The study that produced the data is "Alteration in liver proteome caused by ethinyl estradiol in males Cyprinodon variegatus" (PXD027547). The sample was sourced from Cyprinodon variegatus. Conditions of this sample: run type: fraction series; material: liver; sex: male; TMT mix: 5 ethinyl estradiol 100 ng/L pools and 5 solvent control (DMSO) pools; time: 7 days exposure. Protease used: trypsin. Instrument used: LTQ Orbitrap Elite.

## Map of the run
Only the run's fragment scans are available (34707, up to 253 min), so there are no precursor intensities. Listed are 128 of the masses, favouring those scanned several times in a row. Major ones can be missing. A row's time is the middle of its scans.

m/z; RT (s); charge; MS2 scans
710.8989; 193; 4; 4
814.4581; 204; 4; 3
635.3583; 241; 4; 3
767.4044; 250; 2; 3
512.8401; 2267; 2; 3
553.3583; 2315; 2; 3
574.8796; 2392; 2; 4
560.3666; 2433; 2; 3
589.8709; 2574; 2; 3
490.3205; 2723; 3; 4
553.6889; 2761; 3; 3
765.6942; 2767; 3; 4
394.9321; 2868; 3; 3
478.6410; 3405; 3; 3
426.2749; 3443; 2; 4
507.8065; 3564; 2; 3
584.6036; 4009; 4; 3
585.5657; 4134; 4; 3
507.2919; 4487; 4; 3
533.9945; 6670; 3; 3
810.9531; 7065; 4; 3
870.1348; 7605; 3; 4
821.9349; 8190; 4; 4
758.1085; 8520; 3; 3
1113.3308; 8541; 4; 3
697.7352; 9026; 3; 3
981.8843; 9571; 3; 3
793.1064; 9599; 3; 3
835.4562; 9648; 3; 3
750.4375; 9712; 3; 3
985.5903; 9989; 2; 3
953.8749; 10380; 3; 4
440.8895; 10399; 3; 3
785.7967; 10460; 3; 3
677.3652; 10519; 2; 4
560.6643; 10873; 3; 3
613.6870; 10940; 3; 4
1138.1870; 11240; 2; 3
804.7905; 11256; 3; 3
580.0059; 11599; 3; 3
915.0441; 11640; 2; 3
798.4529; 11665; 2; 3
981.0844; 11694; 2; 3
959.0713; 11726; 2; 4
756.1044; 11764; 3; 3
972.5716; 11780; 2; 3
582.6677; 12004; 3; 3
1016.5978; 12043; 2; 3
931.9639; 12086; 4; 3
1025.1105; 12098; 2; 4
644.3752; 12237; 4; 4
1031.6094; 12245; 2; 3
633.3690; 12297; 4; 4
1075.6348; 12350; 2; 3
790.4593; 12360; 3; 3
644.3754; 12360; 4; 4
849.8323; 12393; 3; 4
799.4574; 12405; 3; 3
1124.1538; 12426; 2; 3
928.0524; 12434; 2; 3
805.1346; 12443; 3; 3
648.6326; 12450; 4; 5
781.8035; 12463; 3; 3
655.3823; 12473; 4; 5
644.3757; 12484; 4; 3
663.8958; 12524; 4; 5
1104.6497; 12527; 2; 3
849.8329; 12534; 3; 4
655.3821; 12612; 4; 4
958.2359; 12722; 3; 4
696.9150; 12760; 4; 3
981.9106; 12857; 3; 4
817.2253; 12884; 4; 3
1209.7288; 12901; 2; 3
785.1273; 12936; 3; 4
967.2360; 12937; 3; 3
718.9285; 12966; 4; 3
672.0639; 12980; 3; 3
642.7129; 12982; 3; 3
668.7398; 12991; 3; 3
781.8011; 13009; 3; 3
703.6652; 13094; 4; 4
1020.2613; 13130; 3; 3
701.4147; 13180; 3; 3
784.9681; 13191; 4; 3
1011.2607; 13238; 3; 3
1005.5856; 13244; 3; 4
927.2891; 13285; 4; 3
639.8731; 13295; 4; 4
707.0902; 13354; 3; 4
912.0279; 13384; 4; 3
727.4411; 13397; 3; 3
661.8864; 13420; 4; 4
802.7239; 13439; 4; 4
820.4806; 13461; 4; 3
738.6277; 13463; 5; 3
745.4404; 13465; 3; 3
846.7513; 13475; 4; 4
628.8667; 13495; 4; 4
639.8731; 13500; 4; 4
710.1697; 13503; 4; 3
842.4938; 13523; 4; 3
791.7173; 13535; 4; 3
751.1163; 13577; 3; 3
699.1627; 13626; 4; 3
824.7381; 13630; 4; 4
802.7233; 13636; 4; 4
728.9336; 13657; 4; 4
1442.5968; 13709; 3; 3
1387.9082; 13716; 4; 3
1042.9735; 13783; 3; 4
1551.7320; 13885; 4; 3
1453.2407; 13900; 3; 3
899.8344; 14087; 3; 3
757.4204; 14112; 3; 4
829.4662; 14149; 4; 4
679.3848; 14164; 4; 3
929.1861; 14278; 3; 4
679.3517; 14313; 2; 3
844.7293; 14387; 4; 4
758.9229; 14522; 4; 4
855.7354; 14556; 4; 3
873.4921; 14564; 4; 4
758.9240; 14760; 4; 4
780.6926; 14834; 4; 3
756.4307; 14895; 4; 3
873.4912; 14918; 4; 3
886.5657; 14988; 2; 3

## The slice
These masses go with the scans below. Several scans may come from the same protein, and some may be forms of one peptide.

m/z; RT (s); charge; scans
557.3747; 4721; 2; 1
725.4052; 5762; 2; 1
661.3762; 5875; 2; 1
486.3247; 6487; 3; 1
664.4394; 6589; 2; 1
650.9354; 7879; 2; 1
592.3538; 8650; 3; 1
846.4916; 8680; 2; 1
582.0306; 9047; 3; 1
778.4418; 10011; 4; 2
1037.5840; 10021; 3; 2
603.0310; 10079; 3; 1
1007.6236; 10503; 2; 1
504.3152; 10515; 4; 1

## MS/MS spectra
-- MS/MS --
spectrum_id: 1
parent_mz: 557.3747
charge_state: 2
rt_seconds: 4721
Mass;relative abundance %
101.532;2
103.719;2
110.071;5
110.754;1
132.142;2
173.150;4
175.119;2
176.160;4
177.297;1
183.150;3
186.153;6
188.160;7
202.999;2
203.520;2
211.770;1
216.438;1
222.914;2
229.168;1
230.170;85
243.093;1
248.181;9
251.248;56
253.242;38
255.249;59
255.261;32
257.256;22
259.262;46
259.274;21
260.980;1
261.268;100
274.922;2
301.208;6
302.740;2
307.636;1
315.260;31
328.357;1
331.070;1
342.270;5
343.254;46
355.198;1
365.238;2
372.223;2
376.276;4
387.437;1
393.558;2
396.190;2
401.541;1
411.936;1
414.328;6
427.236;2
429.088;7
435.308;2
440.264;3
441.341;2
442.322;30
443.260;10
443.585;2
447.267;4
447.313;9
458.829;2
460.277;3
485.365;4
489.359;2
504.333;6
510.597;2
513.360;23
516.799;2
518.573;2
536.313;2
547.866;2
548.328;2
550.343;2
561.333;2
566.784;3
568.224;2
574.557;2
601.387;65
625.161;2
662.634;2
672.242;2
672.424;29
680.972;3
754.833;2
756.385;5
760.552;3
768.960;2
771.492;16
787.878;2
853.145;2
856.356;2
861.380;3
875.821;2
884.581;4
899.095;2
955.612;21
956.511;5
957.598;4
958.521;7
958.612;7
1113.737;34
Interpreted peaks: 230.170 [intact tag]; 601.387 [y4]; 343.254 [b1]; 1113.737 [precursor]; 315.260 [a1]; 442.322 [b2]; 672.424 [y5]; 513.360 [b3]; 771.492 [y6]; 447.313 [y2]; 504.333 [y3]; 414.328 [a2]; 376.276 [y1]; 485.365 [a3]
ID: [TMT6plex]-LVAPGAK[TMT6plex]
Conf.: 90%
Close rivals: none found
From: A disintegrin and metalloproteinase with thrombospondin motifs 2-like (A0A3Q2EF86)

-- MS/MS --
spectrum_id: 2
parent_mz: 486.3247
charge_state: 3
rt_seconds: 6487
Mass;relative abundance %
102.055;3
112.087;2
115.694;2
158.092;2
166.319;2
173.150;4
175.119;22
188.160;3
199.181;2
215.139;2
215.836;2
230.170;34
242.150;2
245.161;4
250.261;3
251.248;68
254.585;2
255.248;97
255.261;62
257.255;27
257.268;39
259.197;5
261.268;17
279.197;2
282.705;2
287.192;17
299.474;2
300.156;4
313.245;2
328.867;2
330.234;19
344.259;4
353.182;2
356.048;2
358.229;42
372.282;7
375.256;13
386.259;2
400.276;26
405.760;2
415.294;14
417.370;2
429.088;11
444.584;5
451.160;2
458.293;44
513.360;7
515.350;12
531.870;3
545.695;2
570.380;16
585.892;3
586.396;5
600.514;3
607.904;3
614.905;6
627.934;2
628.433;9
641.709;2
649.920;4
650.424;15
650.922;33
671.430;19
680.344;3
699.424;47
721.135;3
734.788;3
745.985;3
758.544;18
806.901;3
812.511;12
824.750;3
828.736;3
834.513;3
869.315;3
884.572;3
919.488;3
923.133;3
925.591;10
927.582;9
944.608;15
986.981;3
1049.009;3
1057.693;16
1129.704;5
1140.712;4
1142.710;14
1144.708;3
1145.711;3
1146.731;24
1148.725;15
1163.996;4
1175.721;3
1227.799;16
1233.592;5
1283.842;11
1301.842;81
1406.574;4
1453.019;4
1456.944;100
Interpreted peaks: 699.424 [b5]; 230.170 [intact tag]; 400.276 [b2]; 175.119 [y1]; 671.430 [a5]; 758.544 [y4]; 287.192 [b1]; 1057.693 [y7]; 570.380 [b4]; 944.608 [y6]; 515.350 [y2-NH3]; 812.511 [b6]; 925.591 [b7]; 927.582 [y6-NH3]; 628.433 [y3-NH3]; 372.282 [a2]; 513.360 [b3]; 259.197 [a1]; 300.156 [internal IGE]; 102.055 [Imm-E]; 585.892 [y8²⁺]; 112.087 [Imm-R-NH3]; 158.092 [y1-NH3]
ID: [TMT6plex]-GIIGEIIK[TMT6plex]R
Conf.: 99%
Close rivals: none found
From: Nucleoside diphosphate kinase (A0A3Q2DDV6)

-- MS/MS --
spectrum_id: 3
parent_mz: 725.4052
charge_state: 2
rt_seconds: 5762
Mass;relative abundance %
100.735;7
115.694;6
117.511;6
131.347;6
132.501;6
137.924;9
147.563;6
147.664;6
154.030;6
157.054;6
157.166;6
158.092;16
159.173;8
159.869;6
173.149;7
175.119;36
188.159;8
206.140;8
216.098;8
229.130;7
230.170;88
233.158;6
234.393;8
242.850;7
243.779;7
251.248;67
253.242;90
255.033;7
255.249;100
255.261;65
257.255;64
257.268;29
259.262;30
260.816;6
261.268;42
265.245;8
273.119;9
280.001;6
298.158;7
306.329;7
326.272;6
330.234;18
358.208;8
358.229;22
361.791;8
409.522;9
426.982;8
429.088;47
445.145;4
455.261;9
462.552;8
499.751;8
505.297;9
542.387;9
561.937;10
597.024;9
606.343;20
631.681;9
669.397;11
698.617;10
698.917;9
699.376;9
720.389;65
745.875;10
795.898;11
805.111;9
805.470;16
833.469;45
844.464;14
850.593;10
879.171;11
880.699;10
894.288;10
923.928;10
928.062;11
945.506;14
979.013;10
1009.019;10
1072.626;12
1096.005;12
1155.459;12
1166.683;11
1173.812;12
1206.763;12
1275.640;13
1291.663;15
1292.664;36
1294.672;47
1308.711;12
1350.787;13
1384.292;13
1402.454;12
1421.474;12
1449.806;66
Interpreted peaks: 230.170 [intact tag]; 1449.806 [precursor]; 720.389 [b4]; 833.469 [b5]; 175.119 [y1]; 358.229 [b1]; 606.343 [b3]; 330.234 [a1]; 158.092 [y1-NH3]; 945.506 [y9]; 844.464 [y8]; 505.297 [b2]; 229.130 [y2-NH3]
ID: [TMT6plex]-QFTNIVSNAAR
Conf.: 99%
Close rivals: none found
From: Isochorismatase domain containing 2 (A0A3Q2FC95)

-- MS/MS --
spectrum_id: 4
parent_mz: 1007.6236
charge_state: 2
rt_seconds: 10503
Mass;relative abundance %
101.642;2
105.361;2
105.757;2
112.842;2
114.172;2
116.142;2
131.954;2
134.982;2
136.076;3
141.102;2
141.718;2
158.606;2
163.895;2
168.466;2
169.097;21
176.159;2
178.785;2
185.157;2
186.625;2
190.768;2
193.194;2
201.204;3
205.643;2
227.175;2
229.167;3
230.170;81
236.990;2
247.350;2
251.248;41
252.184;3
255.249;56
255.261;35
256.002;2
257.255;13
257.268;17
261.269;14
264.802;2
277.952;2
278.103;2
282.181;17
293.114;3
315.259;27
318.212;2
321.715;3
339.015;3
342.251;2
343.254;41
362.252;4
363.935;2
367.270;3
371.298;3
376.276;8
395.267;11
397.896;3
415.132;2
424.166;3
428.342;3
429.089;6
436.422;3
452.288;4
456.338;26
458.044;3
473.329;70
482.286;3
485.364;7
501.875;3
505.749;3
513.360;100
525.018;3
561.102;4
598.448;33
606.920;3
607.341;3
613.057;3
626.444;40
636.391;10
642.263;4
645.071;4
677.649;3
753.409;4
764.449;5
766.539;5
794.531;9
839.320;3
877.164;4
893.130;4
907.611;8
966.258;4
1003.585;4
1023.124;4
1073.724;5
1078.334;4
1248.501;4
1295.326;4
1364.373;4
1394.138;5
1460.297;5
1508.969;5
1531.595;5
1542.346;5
Interpreted peaks: 513.360 [b3]; 230.170 [intact tag]; 473.329 [y2]; 343.254 [b1]; 626.444 [b4]; 598.448 [a4]; 315.259 [a1]; 456.338 [b2]; 282.181 [internal IPA]; 395.267 [internal IPAI]; 636.391 [y3]; 794.531 [b6]; 376.276 [y1]; 907.611 [b7]; 485.364 [a3]; 764.449 [y4]; 766.539 [a6]; 428.342 [a2]; 136.076 [Imm-Y]
ID: [TMT6plex]-ILGIPAILTEQYPK[TMT6plex]
Conf.: 99%
Close rivals: none found
From: Isochorismatase domain containing 2 (A0A3Q2FC95)

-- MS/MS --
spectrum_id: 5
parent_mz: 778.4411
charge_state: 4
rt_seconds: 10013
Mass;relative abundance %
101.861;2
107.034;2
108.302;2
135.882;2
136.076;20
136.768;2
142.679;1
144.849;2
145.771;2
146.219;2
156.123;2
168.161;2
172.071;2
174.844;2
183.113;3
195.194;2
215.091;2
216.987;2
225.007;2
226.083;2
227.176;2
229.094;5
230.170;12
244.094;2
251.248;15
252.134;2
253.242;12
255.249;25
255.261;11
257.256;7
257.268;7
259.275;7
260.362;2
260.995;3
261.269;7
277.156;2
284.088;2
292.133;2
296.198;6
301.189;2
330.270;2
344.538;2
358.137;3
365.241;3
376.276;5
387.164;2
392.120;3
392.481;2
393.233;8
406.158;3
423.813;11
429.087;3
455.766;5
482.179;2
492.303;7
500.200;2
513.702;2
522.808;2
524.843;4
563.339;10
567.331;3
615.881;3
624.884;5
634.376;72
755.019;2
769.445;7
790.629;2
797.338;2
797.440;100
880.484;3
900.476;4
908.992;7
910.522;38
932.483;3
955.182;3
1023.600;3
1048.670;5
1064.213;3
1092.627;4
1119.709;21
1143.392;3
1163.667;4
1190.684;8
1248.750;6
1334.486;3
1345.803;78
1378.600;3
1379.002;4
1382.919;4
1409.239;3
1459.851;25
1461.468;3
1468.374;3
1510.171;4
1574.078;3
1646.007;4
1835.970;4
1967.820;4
Interpreted peaks: 797.440 [b5]; 1345.803 [y8]; 634.376 [b4]; 910.522 [b6]; 1459.851 [y9]; 1119.709 [y6]; 136.076 [Imm-Y]; 230.170 [intact tag]; 423.813 [y3²⁺]; 563.339 [b3]; 393.233 [b1]; 492.303 [b2]; 769.445 [a5]; 908.992 [y13²⁺]; 1248.750 [y7]; 624.884 [y7²⁺]; 1048.670 [y5]; 376.276 [y1]; 229.094 [internal GGN]; 900.476 [y13-NH3²⁺]; 1092.627 [b8-H2O]; 1163.667 [b9-H2O]; 524.843 [y5²⁺]; 358.137 [internal NEN]; 1023.600 [b7]; 615.881 [y7-H2O²⁺]; 880.484 [y12²⁺]; 365.241 [a1]; 227.176 [internal LL]; 244.094 [internal NE]; 500.200 [internal PEASD]; 226.083 [internal NE-H2O]; 172.071 [internal GN]; 277.156 [internal YL]
ID: [TMT6plex]-YVAAYLLSALGGNENPEASDIK[TMT6plex]K[TMT6plex]
Conf.: 99%
Close rivals: none found
From: Large ribosomal subunit protein P2 (A0A3Q2FYG6)

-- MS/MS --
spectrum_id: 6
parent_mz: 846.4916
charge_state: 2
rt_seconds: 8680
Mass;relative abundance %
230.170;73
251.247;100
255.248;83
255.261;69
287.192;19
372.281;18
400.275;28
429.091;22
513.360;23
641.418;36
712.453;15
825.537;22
Interpreted peaks: 230.170 [intact tag]; 641.418 [b4]; 400.275 [b2]; 513.360 [b3]; 825.537 [b6]; 287.192 [b1]; 372.281 [a2]; 712.453 [b5]
ID: [TMT6plex]-GLLQALSMSEGK[TMT6plex]
Conf.: 99%
Close rivals: none found
From: Acetylserotonin O-methyltransferase-like (A0A3Q2G6K0)

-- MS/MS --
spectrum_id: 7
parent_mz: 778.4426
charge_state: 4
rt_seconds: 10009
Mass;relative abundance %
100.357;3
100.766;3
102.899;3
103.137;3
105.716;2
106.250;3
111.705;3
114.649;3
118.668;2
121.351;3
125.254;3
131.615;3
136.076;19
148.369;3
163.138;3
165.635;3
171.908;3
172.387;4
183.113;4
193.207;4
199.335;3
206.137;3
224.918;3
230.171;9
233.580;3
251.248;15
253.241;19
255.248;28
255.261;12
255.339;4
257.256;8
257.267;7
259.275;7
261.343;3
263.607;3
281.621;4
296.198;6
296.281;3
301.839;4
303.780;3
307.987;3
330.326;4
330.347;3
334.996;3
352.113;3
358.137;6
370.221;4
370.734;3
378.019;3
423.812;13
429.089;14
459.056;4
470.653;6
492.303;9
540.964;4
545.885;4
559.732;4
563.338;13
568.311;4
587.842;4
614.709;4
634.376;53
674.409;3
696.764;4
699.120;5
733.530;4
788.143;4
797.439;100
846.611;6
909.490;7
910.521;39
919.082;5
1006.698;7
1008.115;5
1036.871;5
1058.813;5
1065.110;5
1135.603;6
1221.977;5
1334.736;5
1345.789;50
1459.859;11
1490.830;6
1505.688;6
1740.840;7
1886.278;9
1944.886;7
Same precursor as scan 5 and at about the same time. Recurring here: that scan's b2, b3, b4, b5, b6, y3²⁺, y8 and y9.
Interpreted peaks: 797.439 [b5]; 634.376 [b4]; 1345.789 [y8]; 910.521 [b6]; 136.076 [Imm-Y]; 563.338 [b3]; 423.812 [y3²⁺]; 1459.859 [y9]; 492.303 [b2]; 230.171 [intact tag]; 846.611 [y3]; 358.137 [internal NEN]; 733.530 [y2]; 568.311 [y11³⁺]
ID: [TMT6plex]-YVAAYLLSALGGNENPEASDIK[TMT6plex]K[TMT6plex]
Conf.: 90%
Close rivals: none found
From: Large ribosomal subunit protein P2 (A0A3Q2FYG6)

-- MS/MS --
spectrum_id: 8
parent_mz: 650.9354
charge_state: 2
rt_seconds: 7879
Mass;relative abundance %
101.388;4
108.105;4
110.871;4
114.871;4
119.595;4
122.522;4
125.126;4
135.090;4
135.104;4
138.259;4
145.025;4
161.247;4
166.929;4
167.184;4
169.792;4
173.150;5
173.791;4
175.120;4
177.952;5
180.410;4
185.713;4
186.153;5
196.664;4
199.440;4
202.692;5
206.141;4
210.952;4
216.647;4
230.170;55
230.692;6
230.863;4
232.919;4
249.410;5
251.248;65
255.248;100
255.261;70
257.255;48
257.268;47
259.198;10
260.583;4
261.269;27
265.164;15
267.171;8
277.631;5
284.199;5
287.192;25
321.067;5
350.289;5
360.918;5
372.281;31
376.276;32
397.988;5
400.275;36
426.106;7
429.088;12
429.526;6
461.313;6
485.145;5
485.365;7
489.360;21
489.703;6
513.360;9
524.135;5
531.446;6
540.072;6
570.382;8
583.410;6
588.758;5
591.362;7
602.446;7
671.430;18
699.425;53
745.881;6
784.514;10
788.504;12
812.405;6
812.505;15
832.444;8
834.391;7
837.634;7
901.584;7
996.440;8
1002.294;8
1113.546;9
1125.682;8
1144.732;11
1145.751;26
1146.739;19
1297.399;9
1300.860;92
Compared with scan 2, the neutral mass is about 156.10 Da lighter. The peaks in common include that scan's b1, b2, b3, b4, b5 and b6. Moved by the same mass: scan 2's y4 to 602.446 (y3 here), y6 to 788.504 (y5 here), y7 to 901.584 (y6 here).
Interpreted peaks: 1300.860 [precursor]; 230.170 [intact tag]; 699.425 [b5]; 400.275 [b2]; 376.276 [y1]; 372.281 [a2]; 287.192 [b1]; 489.360 [y2]; 671.430 [a5]; 812.505 [b6]; 788.504 [y5]; 784.514 [a6]; 259.198 [a1]; 513.360 [b3]; 570.382 [b4]; 485.365 [a3]; 602.446 [y3]; 901.584 [y6]; 284.199 [internal IIG]
ID: [TMT6plex]-GIIGEIIK[TMT6plex]
Conf.: 99%
Close rivals: none found
From: Nucleoside diphosphate kinase (A0A3Q2DDV6)

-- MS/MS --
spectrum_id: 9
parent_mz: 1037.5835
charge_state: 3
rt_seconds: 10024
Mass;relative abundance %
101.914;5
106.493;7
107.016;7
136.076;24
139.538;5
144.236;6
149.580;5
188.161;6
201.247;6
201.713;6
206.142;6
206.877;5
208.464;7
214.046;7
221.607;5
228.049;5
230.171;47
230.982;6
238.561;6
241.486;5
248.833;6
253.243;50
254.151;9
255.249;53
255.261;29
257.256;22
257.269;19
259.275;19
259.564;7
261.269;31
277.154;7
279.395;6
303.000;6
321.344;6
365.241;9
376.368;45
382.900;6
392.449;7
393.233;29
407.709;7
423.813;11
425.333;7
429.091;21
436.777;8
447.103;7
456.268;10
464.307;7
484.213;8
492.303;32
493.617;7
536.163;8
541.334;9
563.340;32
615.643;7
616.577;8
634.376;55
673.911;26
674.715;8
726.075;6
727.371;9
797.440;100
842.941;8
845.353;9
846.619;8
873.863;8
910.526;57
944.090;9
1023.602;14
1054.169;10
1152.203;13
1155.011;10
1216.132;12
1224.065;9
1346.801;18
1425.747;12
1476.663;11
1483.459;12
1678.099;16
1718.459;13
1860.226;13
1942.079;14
The same neutral mass as scan 5, at another charge and at about the same time. Recurring here: scan 5's b1, b2, b3, b4, b5, b6, b7 and y3²⁺.
Interpreted peaks: 797.440 [b5]; 910.526 [b6]; 634.376 [b4]; 230.171 [intact tag]; 492.303 [b2]; 563.340 [b3]; 393.233 [b1]; 136.076 [Imm-Y]; 1023.602 [b7]; 423.813 [y3²⁺]; 365.241 [a1]; 846.619 [y3]; 464.307 [a2]
ID: [TMT6plex]-YVAAYLLSALGGNENPEASDIK[TMT6plex]K[TMT6plex]
Conf.: 90%
Close rivals: none found
From: Large ribosomal subunit protein P2 (A0A3Q2FYG6)

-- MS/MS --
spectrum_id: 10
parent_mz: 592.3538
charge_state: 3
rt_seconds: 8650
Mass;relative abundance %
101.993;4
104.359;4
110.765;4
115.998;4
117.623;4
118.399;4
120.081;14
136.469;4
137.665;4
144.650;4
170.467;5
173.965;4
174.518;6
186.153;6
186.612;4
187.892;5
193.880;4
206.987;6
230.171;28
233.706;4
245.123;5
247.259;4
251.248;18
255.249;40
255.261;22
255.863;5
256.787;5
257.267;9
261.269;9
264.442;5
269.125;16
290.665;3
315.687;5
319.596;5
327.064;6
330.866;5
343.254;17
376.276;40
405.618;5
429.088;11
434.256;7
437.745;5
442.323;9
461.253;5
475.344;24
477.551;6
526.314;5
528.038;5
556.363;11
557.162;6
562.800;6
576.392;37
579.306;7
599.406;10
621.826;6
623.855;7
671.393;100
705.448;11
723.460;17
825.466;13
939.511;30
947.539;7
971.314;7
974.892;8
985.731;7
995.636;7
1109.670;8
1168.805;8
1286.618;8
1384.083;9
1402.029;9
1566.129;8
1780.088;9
Interpreted peaks: 671.393 [b5]; 376.276 [y1]; 576.392 [y3]; 939.511 [b8]; 230.171 [intact tag]; 475.344 [y2]; 723.460 [y4]; 343.254 [b1]; 269.125 [internal PGN]; 120.081 [Imm-F]; 825.466 [b7]; 705.448 [y4-H2O]; 556.363 [b4]; 442.323 [b2]
ID: [TMT6plex]-IVGGDPGNLFTVK[TMT6plex]
Conf.: 99%
Close rivals: none found
From: Cadherin-1 (A0A3Q2CGG9)

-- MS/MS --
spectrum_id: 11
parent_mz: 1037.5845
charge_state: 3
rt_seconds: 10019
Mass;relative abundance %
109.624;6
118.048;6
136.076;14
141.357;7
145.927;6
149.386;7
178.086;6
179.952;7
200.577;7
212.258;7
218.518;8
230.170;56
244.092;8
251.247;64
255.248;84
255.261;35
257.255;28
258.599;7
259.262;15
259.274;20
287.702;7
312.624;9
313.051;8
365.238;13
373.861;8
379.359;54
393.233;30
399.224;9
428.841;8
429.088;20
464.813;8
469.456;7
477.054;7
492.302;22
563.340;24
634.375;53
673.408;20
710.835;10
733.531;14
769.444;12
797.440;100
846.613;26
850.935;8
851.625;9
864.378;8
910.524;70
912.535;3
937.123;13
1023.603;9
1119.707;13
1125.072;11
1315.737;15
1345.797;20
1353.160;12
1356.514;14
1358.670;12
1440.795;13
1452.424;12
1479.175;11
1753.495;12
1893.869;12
The same precursor as scan 9 and at about the same time. The peaks in common include scan 9's b1, b2, b3, b4, b5, b6, b7 and y3.
Interpreted peaks: 797.440 [b5]; 910.524 [b6]; 230.170 [intact tag]; 634.375 [b4]; 393.233 [b1]; 846.613 [y3]; 563.340 [b3]; 492.302 [b2]; 673.408 [y8²⁺]; 1345.797 [y8]; 136.076 [Imm-Y]; 733.531 [y2]; 365.238 [a1]; 1119.707 [y6]; 769.444 [a5]; 1023.603 [b7]
ID: [TMT6plex]-YVAAYLLSALGGNENPEASDIK[TMT6plex]K[TMT6plex]
Conf.: 99%
Close rivals: none found
From: Large ribosomal subunit protein P2 (A0A3Q2FYG6)

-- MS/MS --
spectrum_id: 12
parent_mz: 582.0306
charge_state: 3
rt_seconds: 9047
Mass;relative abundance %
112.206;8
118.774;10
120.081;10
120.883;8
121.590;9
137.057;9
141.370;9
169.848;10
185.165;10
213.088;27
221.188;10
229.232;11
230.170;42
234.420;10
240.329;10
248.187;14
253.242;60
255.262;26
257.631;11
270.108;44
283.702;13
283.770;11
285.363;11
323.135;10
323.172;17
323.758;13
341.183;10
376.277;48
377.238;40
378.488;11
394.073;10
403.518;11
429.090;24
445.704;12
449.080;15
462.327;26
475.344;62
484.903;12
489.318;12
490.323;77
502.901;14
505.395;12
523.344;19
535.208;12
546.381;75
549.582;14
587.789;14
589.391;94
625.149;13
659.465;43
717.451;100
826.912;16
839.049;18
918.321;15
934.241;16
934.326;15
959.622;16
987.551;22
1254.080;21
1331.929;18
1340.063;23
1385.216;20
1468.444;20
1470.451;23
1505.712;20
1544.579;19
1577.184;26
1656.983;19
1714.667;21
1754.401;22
Interpreted peaks: 717.451 [b4]; 589.391 [b3]; 490.323 [b2]; 546.381 [y3]; 475.344 [y2]; 376.277 [y1]; 270.108 [internal PDG]; 659.465 [y4]; 230.170 [intact tag]; 377.238 [b1]; 462.327 [a2]; 120.081 [Imm-F]
ID: [TMT6plex]-FLVQPDGVLAVK[TMT6plex]
Conf.: 99%
Close rivals: none found
From: Cadherin-1 (A0A3Q2CGG9)

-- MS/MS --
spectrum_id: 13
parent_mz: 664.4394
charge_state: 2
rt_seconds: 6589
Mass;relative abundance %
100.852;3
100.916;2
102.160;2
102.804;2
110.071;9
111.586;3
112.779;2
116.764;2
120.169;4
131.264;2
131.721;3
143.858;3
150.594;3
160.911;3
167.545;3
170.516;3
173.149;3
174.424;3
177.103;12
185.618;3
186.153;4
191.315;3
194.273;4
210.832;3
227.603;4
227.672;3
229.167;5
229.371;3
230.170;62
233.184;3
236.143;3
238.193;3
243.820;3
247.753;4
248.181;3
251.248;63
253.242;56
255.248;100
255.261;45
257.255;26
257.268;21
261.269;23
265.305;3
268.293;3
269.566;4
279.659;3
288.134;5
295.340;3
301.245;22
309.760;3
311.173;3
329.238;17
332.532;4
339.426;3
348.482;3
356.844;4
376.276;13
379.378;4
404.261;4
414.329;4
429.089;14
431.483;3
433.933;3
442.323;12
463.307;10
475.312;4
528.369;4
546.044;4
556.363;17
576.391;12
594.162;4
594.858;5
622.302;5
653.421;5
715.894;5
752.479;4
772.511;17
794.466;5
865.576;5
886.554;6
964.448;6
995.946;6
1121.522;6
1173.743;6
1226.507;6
Interpreted peaks: 230.170 [intact tag]; 301.245 [a1]; 556.363 [b3]; 772.511 [y5]; 329.238 [b1]; 376.276 [y1]; 442.323 [b2]; 576.391 [y3]; 463.307 [y2]; 886.554 [y6]; 865.576 [b6]; 653.421 [b4]; 414.329 [a2]; 752.479 [b5]; 528.369 [a3]
ID: [TMT6plex]-VLNPVISK[TMT6plex]
Conf.: 99%
Close rivals: none found
From: Acetylserotonin O-methyltransferase-like (A0A3Q2G6K0)

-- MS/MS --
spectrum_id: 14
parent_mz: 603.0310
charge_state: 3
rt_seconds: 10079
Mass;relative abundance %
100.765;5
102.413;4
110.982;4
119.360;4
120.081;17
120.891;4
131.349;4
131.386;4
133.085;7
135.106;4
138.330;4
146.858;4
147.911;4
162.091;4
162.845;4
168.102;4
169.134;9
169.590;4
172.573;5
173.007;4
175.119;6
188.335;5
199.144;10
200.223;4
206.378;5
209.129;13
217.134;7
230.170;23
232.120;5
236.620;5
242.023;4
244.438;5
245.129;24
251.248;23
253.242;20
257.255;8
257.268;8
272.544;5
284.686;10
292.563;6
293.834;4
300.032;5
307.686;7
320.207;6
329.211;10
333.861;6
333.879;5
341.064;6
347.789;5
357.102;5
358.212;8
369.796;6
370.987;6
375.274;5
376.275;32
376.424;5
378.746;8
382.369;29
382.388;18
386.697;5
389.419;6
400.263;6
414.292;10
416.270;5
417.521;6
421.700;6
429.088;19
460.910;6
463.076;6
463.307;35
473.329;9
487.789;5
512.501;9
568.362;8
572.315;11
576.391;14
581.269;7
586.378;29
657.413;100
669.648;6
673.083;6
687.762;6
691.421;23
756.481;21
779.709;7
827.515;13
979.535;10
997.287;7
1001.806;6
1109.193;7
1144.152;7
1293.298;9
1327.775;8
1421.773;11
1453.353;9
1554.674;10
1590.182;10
Interpreted peaks: 657.413 [b5]; 463.307 [y2]; 376.275 [y1]; 586.378 [b4]; 691.421 [y4]; 230.170 [intact tag]; 756.481 [b6]; 120.081 [Imm-F]; 576.391 [y3]; 827.515 [b7]; 414.292 [b2]; 568.362 [b4-H2O]
ID: [TMT6plex]-IAATAVAAAFDLSK[TMT6plex]
Conf.: 99%
Close rivals: none found
From: Acetylserotonin O-methyltransferase-like (A0A3Q2G6K0)

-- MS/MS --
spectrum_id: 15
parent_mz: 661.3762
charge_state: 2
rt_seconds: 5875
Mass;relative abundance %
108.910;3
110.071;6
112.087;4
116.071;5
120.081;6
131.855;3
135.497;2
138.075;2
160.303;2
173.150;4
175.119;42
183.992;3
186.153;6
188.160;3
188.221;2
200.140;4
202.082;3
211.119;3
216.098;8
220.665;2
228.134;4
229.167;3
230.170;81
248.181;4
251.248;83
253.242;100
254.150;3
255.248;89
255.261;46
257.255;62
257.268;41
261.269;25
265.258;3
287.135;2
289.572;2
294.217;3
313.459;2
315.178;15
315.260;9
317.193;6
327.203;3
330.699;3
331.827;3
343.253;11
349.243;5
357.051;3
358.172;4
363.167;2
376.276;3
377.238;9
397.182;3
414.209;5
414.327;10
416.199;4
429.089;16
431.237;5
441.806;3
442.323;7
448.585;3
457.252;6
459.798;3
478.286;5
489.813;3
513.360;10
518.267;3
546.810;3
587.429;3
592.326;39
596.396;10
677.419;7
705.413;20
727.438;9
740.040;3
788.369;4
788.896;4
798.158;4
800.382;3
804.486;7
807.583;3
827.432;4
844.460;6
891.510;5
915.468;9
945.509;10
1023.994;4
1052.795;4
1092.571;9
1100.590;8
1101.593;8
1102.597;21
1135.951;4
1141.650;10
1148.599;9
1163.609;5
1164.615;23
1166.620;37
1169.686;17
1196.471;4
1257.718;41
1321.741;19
Relative to scan 3, this peptide measures about 128.06 Da lighter. Recurring here: that scan's y1, y8 and y9. Shifted by that mass: that scan's b2 to 377.238 (b1 here), b3 to 478.286 (b2 here), b4 to 592.326 (b3 here), b5 to 705.413 (b4 here).
Interpreted peaks: 230.170 [intact tag]; 175.119 [y1]; 592.326 [b3]; 705.413 [b4]; 1321.741 [precursor]; 945.509 [y9]; 377.238 [b1]; 677.419 [a4]; 804.486 [b5]; 120.081 [Imm-F]; 844.460 [y8]; 317.193 [y3]; 414.209 [y4-NH3]; 891.510 [b6]; 349.243 [a1]; 431.237 [y4]; 478.286 [b2]; 827.432 [y8-NH3]; 112.087 [Imm-R-NH3]; 518.267 [y5]
ID: [TMT6plex]-FTNIVSNAAR
Conf.: 90%
Close rivals: none found
From: Isochorismatase domain containing 2 (A0A3Q2FC95)

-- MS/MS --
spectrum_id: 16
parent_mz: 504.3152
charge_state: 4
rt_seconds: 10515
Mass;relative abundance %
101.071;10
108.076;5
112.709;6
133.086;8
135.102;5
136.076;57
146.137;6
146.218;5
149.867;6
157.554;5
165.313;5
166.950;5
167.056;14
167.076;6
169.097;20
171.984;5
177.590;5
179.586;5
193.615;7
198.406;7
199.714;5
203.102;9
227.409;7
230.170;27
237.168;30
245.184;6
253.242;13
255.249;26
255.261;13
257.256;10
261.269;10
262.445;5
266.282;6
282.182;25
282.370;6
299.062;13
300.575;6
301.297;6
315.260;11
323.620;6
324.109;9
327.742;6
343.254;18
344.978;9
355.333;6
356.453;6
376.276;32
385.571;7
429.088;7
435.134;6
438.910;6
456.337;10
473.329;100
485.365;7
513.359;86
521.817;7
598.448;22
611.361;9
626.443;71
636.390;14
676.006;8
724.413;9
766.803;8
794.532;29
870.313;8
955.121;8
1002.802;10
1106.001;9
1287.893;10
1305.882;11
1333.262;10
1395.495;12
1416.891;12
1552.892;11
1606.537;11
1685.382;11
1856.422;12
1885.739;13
Same neutral mass as scan 4, in a different charge state and at about the same time. The peaks in common include that scan's b1, b2, b3, b4, b6, y1, y2 and y3.
Interpreted peaks: 473.329 [y2]; 513.359 [b3]; 626.443 [b4]; 136.076 [Imm-Y]; 376.276 [y1]; 237.168 [y2²⁺]; 794.532 [b6]; 230.170 [intact tag]; 282.182 [internal IPA]; 598.448 [a4]; 169.097 [internal PA]; 343.254 [b1]; 636.390 [y3]; 315.260 [a1]; 101.071 [Imm-Q]; 456.337 [b2]; 485.365 [a3]
ID: [TMT6plex]-ILGIPAILTEQYPK[TMT6plex]
Conf.: 99%
Close rivals: none found
From: Isochorismatase domain containing 2 (A0A3Q2FC95)

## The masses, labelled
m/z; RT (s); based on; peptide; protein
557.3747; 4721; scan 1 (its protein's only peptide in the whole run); [TMT6plex]-LVAPGAK[TMT6plex]; A disintegrin and metalloproteinase with thrombospondin motifs 2-like (A0A3Q2EF86) (rests on one peptide)
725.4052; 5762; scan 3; [TMT6plex]-QFTNIVSNAAR; Isochorismatase domain containing 2 (A0A3Q2FC95)
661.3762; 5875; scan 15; [TMT6plex]-FTNIVSNAAR; Isochorismatase domain containing 2 (A0A3Q2FC95)
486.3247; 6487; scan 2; [TMT6plex]-GIIGEIIK[TMT6plex]R; Nucleoside diphosphate kinase (A0A3Q2DDV6)
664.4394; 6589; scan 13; [TMT6plex]-VLNPVISK[TMT6plex]; Acetylserotonin O-methyltransferase-like (A0A3Q2G6K0)
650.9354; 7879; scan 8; [TMT6plex]-GIIGEIIK[TMT6plex]; Nucleoside diphosphate kinase (A0A3Q2DDV6)
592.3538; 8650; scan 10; [TMT6plex]-IVGGDPGNLFTVK[TMT6plex]; Cadherin-1 (A0A3Q2CGG9)
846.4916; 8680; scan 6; [TMT6plex]-GLLQALSMSEGK[TMT6plex]; Acetylserotonin O-methyltransferase-like (A0A3Q2G6K0)
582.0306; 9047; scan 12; [TMT6plex]-FLVQPDGVLAVK[TMT6plex]; Cadherin-1 (A0A3Q2CGG9)
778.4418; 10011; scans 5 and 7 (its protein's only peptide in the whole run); [TMT6plex]-YVAAYLLSALGGNENPEASDIK[TMT6plex]K[TMT6plex]; Large ribosomal subunit protein P2 (A0A3Q2FYG6) (rests on one peptide)
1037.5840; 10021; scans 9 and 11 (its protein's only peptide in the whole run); [TMT6plex]-YVAAYLLSALGGNENPEASDIK[TMT6plex]K[TMT6plex]; Large ribosomal subunit protein P2 (A0A3Q2FYG6) (rests on one peptide)
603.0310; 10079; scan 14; [TMT6plex]-IAATAVAAAFDLSK[TMT6plex]; Acetylserotonin O-methyltransferase-like (A0A3Q2G6K0)
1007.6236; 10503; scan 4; [TMT6plex]-ILGIPAILTEQYPK[TMT6plex]; Isochorismatase domain containing 2 (A0A3Q2FC95)
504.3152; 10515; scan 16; [TMT6plex]-ILGIPAILTEQYPK[TMT6plex]; Isochorismatase domain containing 2 (A0A3Q2FC95)

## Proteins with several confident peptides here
- Scans 2 and 8: 2 peptides of Nucleoside diphosphate kinase (A0A3Q2DDV6). These scans cover residues 18-26 of its 150 residues.
- Scans 3, 4, 15 and 16: 3 peptides of Isochorismatase domain containing 2 (A0A3Q2FC95). These scans cover residues 11-21 and 28-41 of its 179 residues.
- Scans 6, 13 and 14: 3 peptides of Acetylserotonin O-methyltransferase-like (A0A3Q2G6K0). These scans cover residues 2-9, 466-479 and 595-606 of its 642 residues.
- Scans 10 and 12: 2 peptides of Cadherin-1 (A0A3Q2CGG9). These scans cover residues 73-84 and 438-450 of its 902 residues.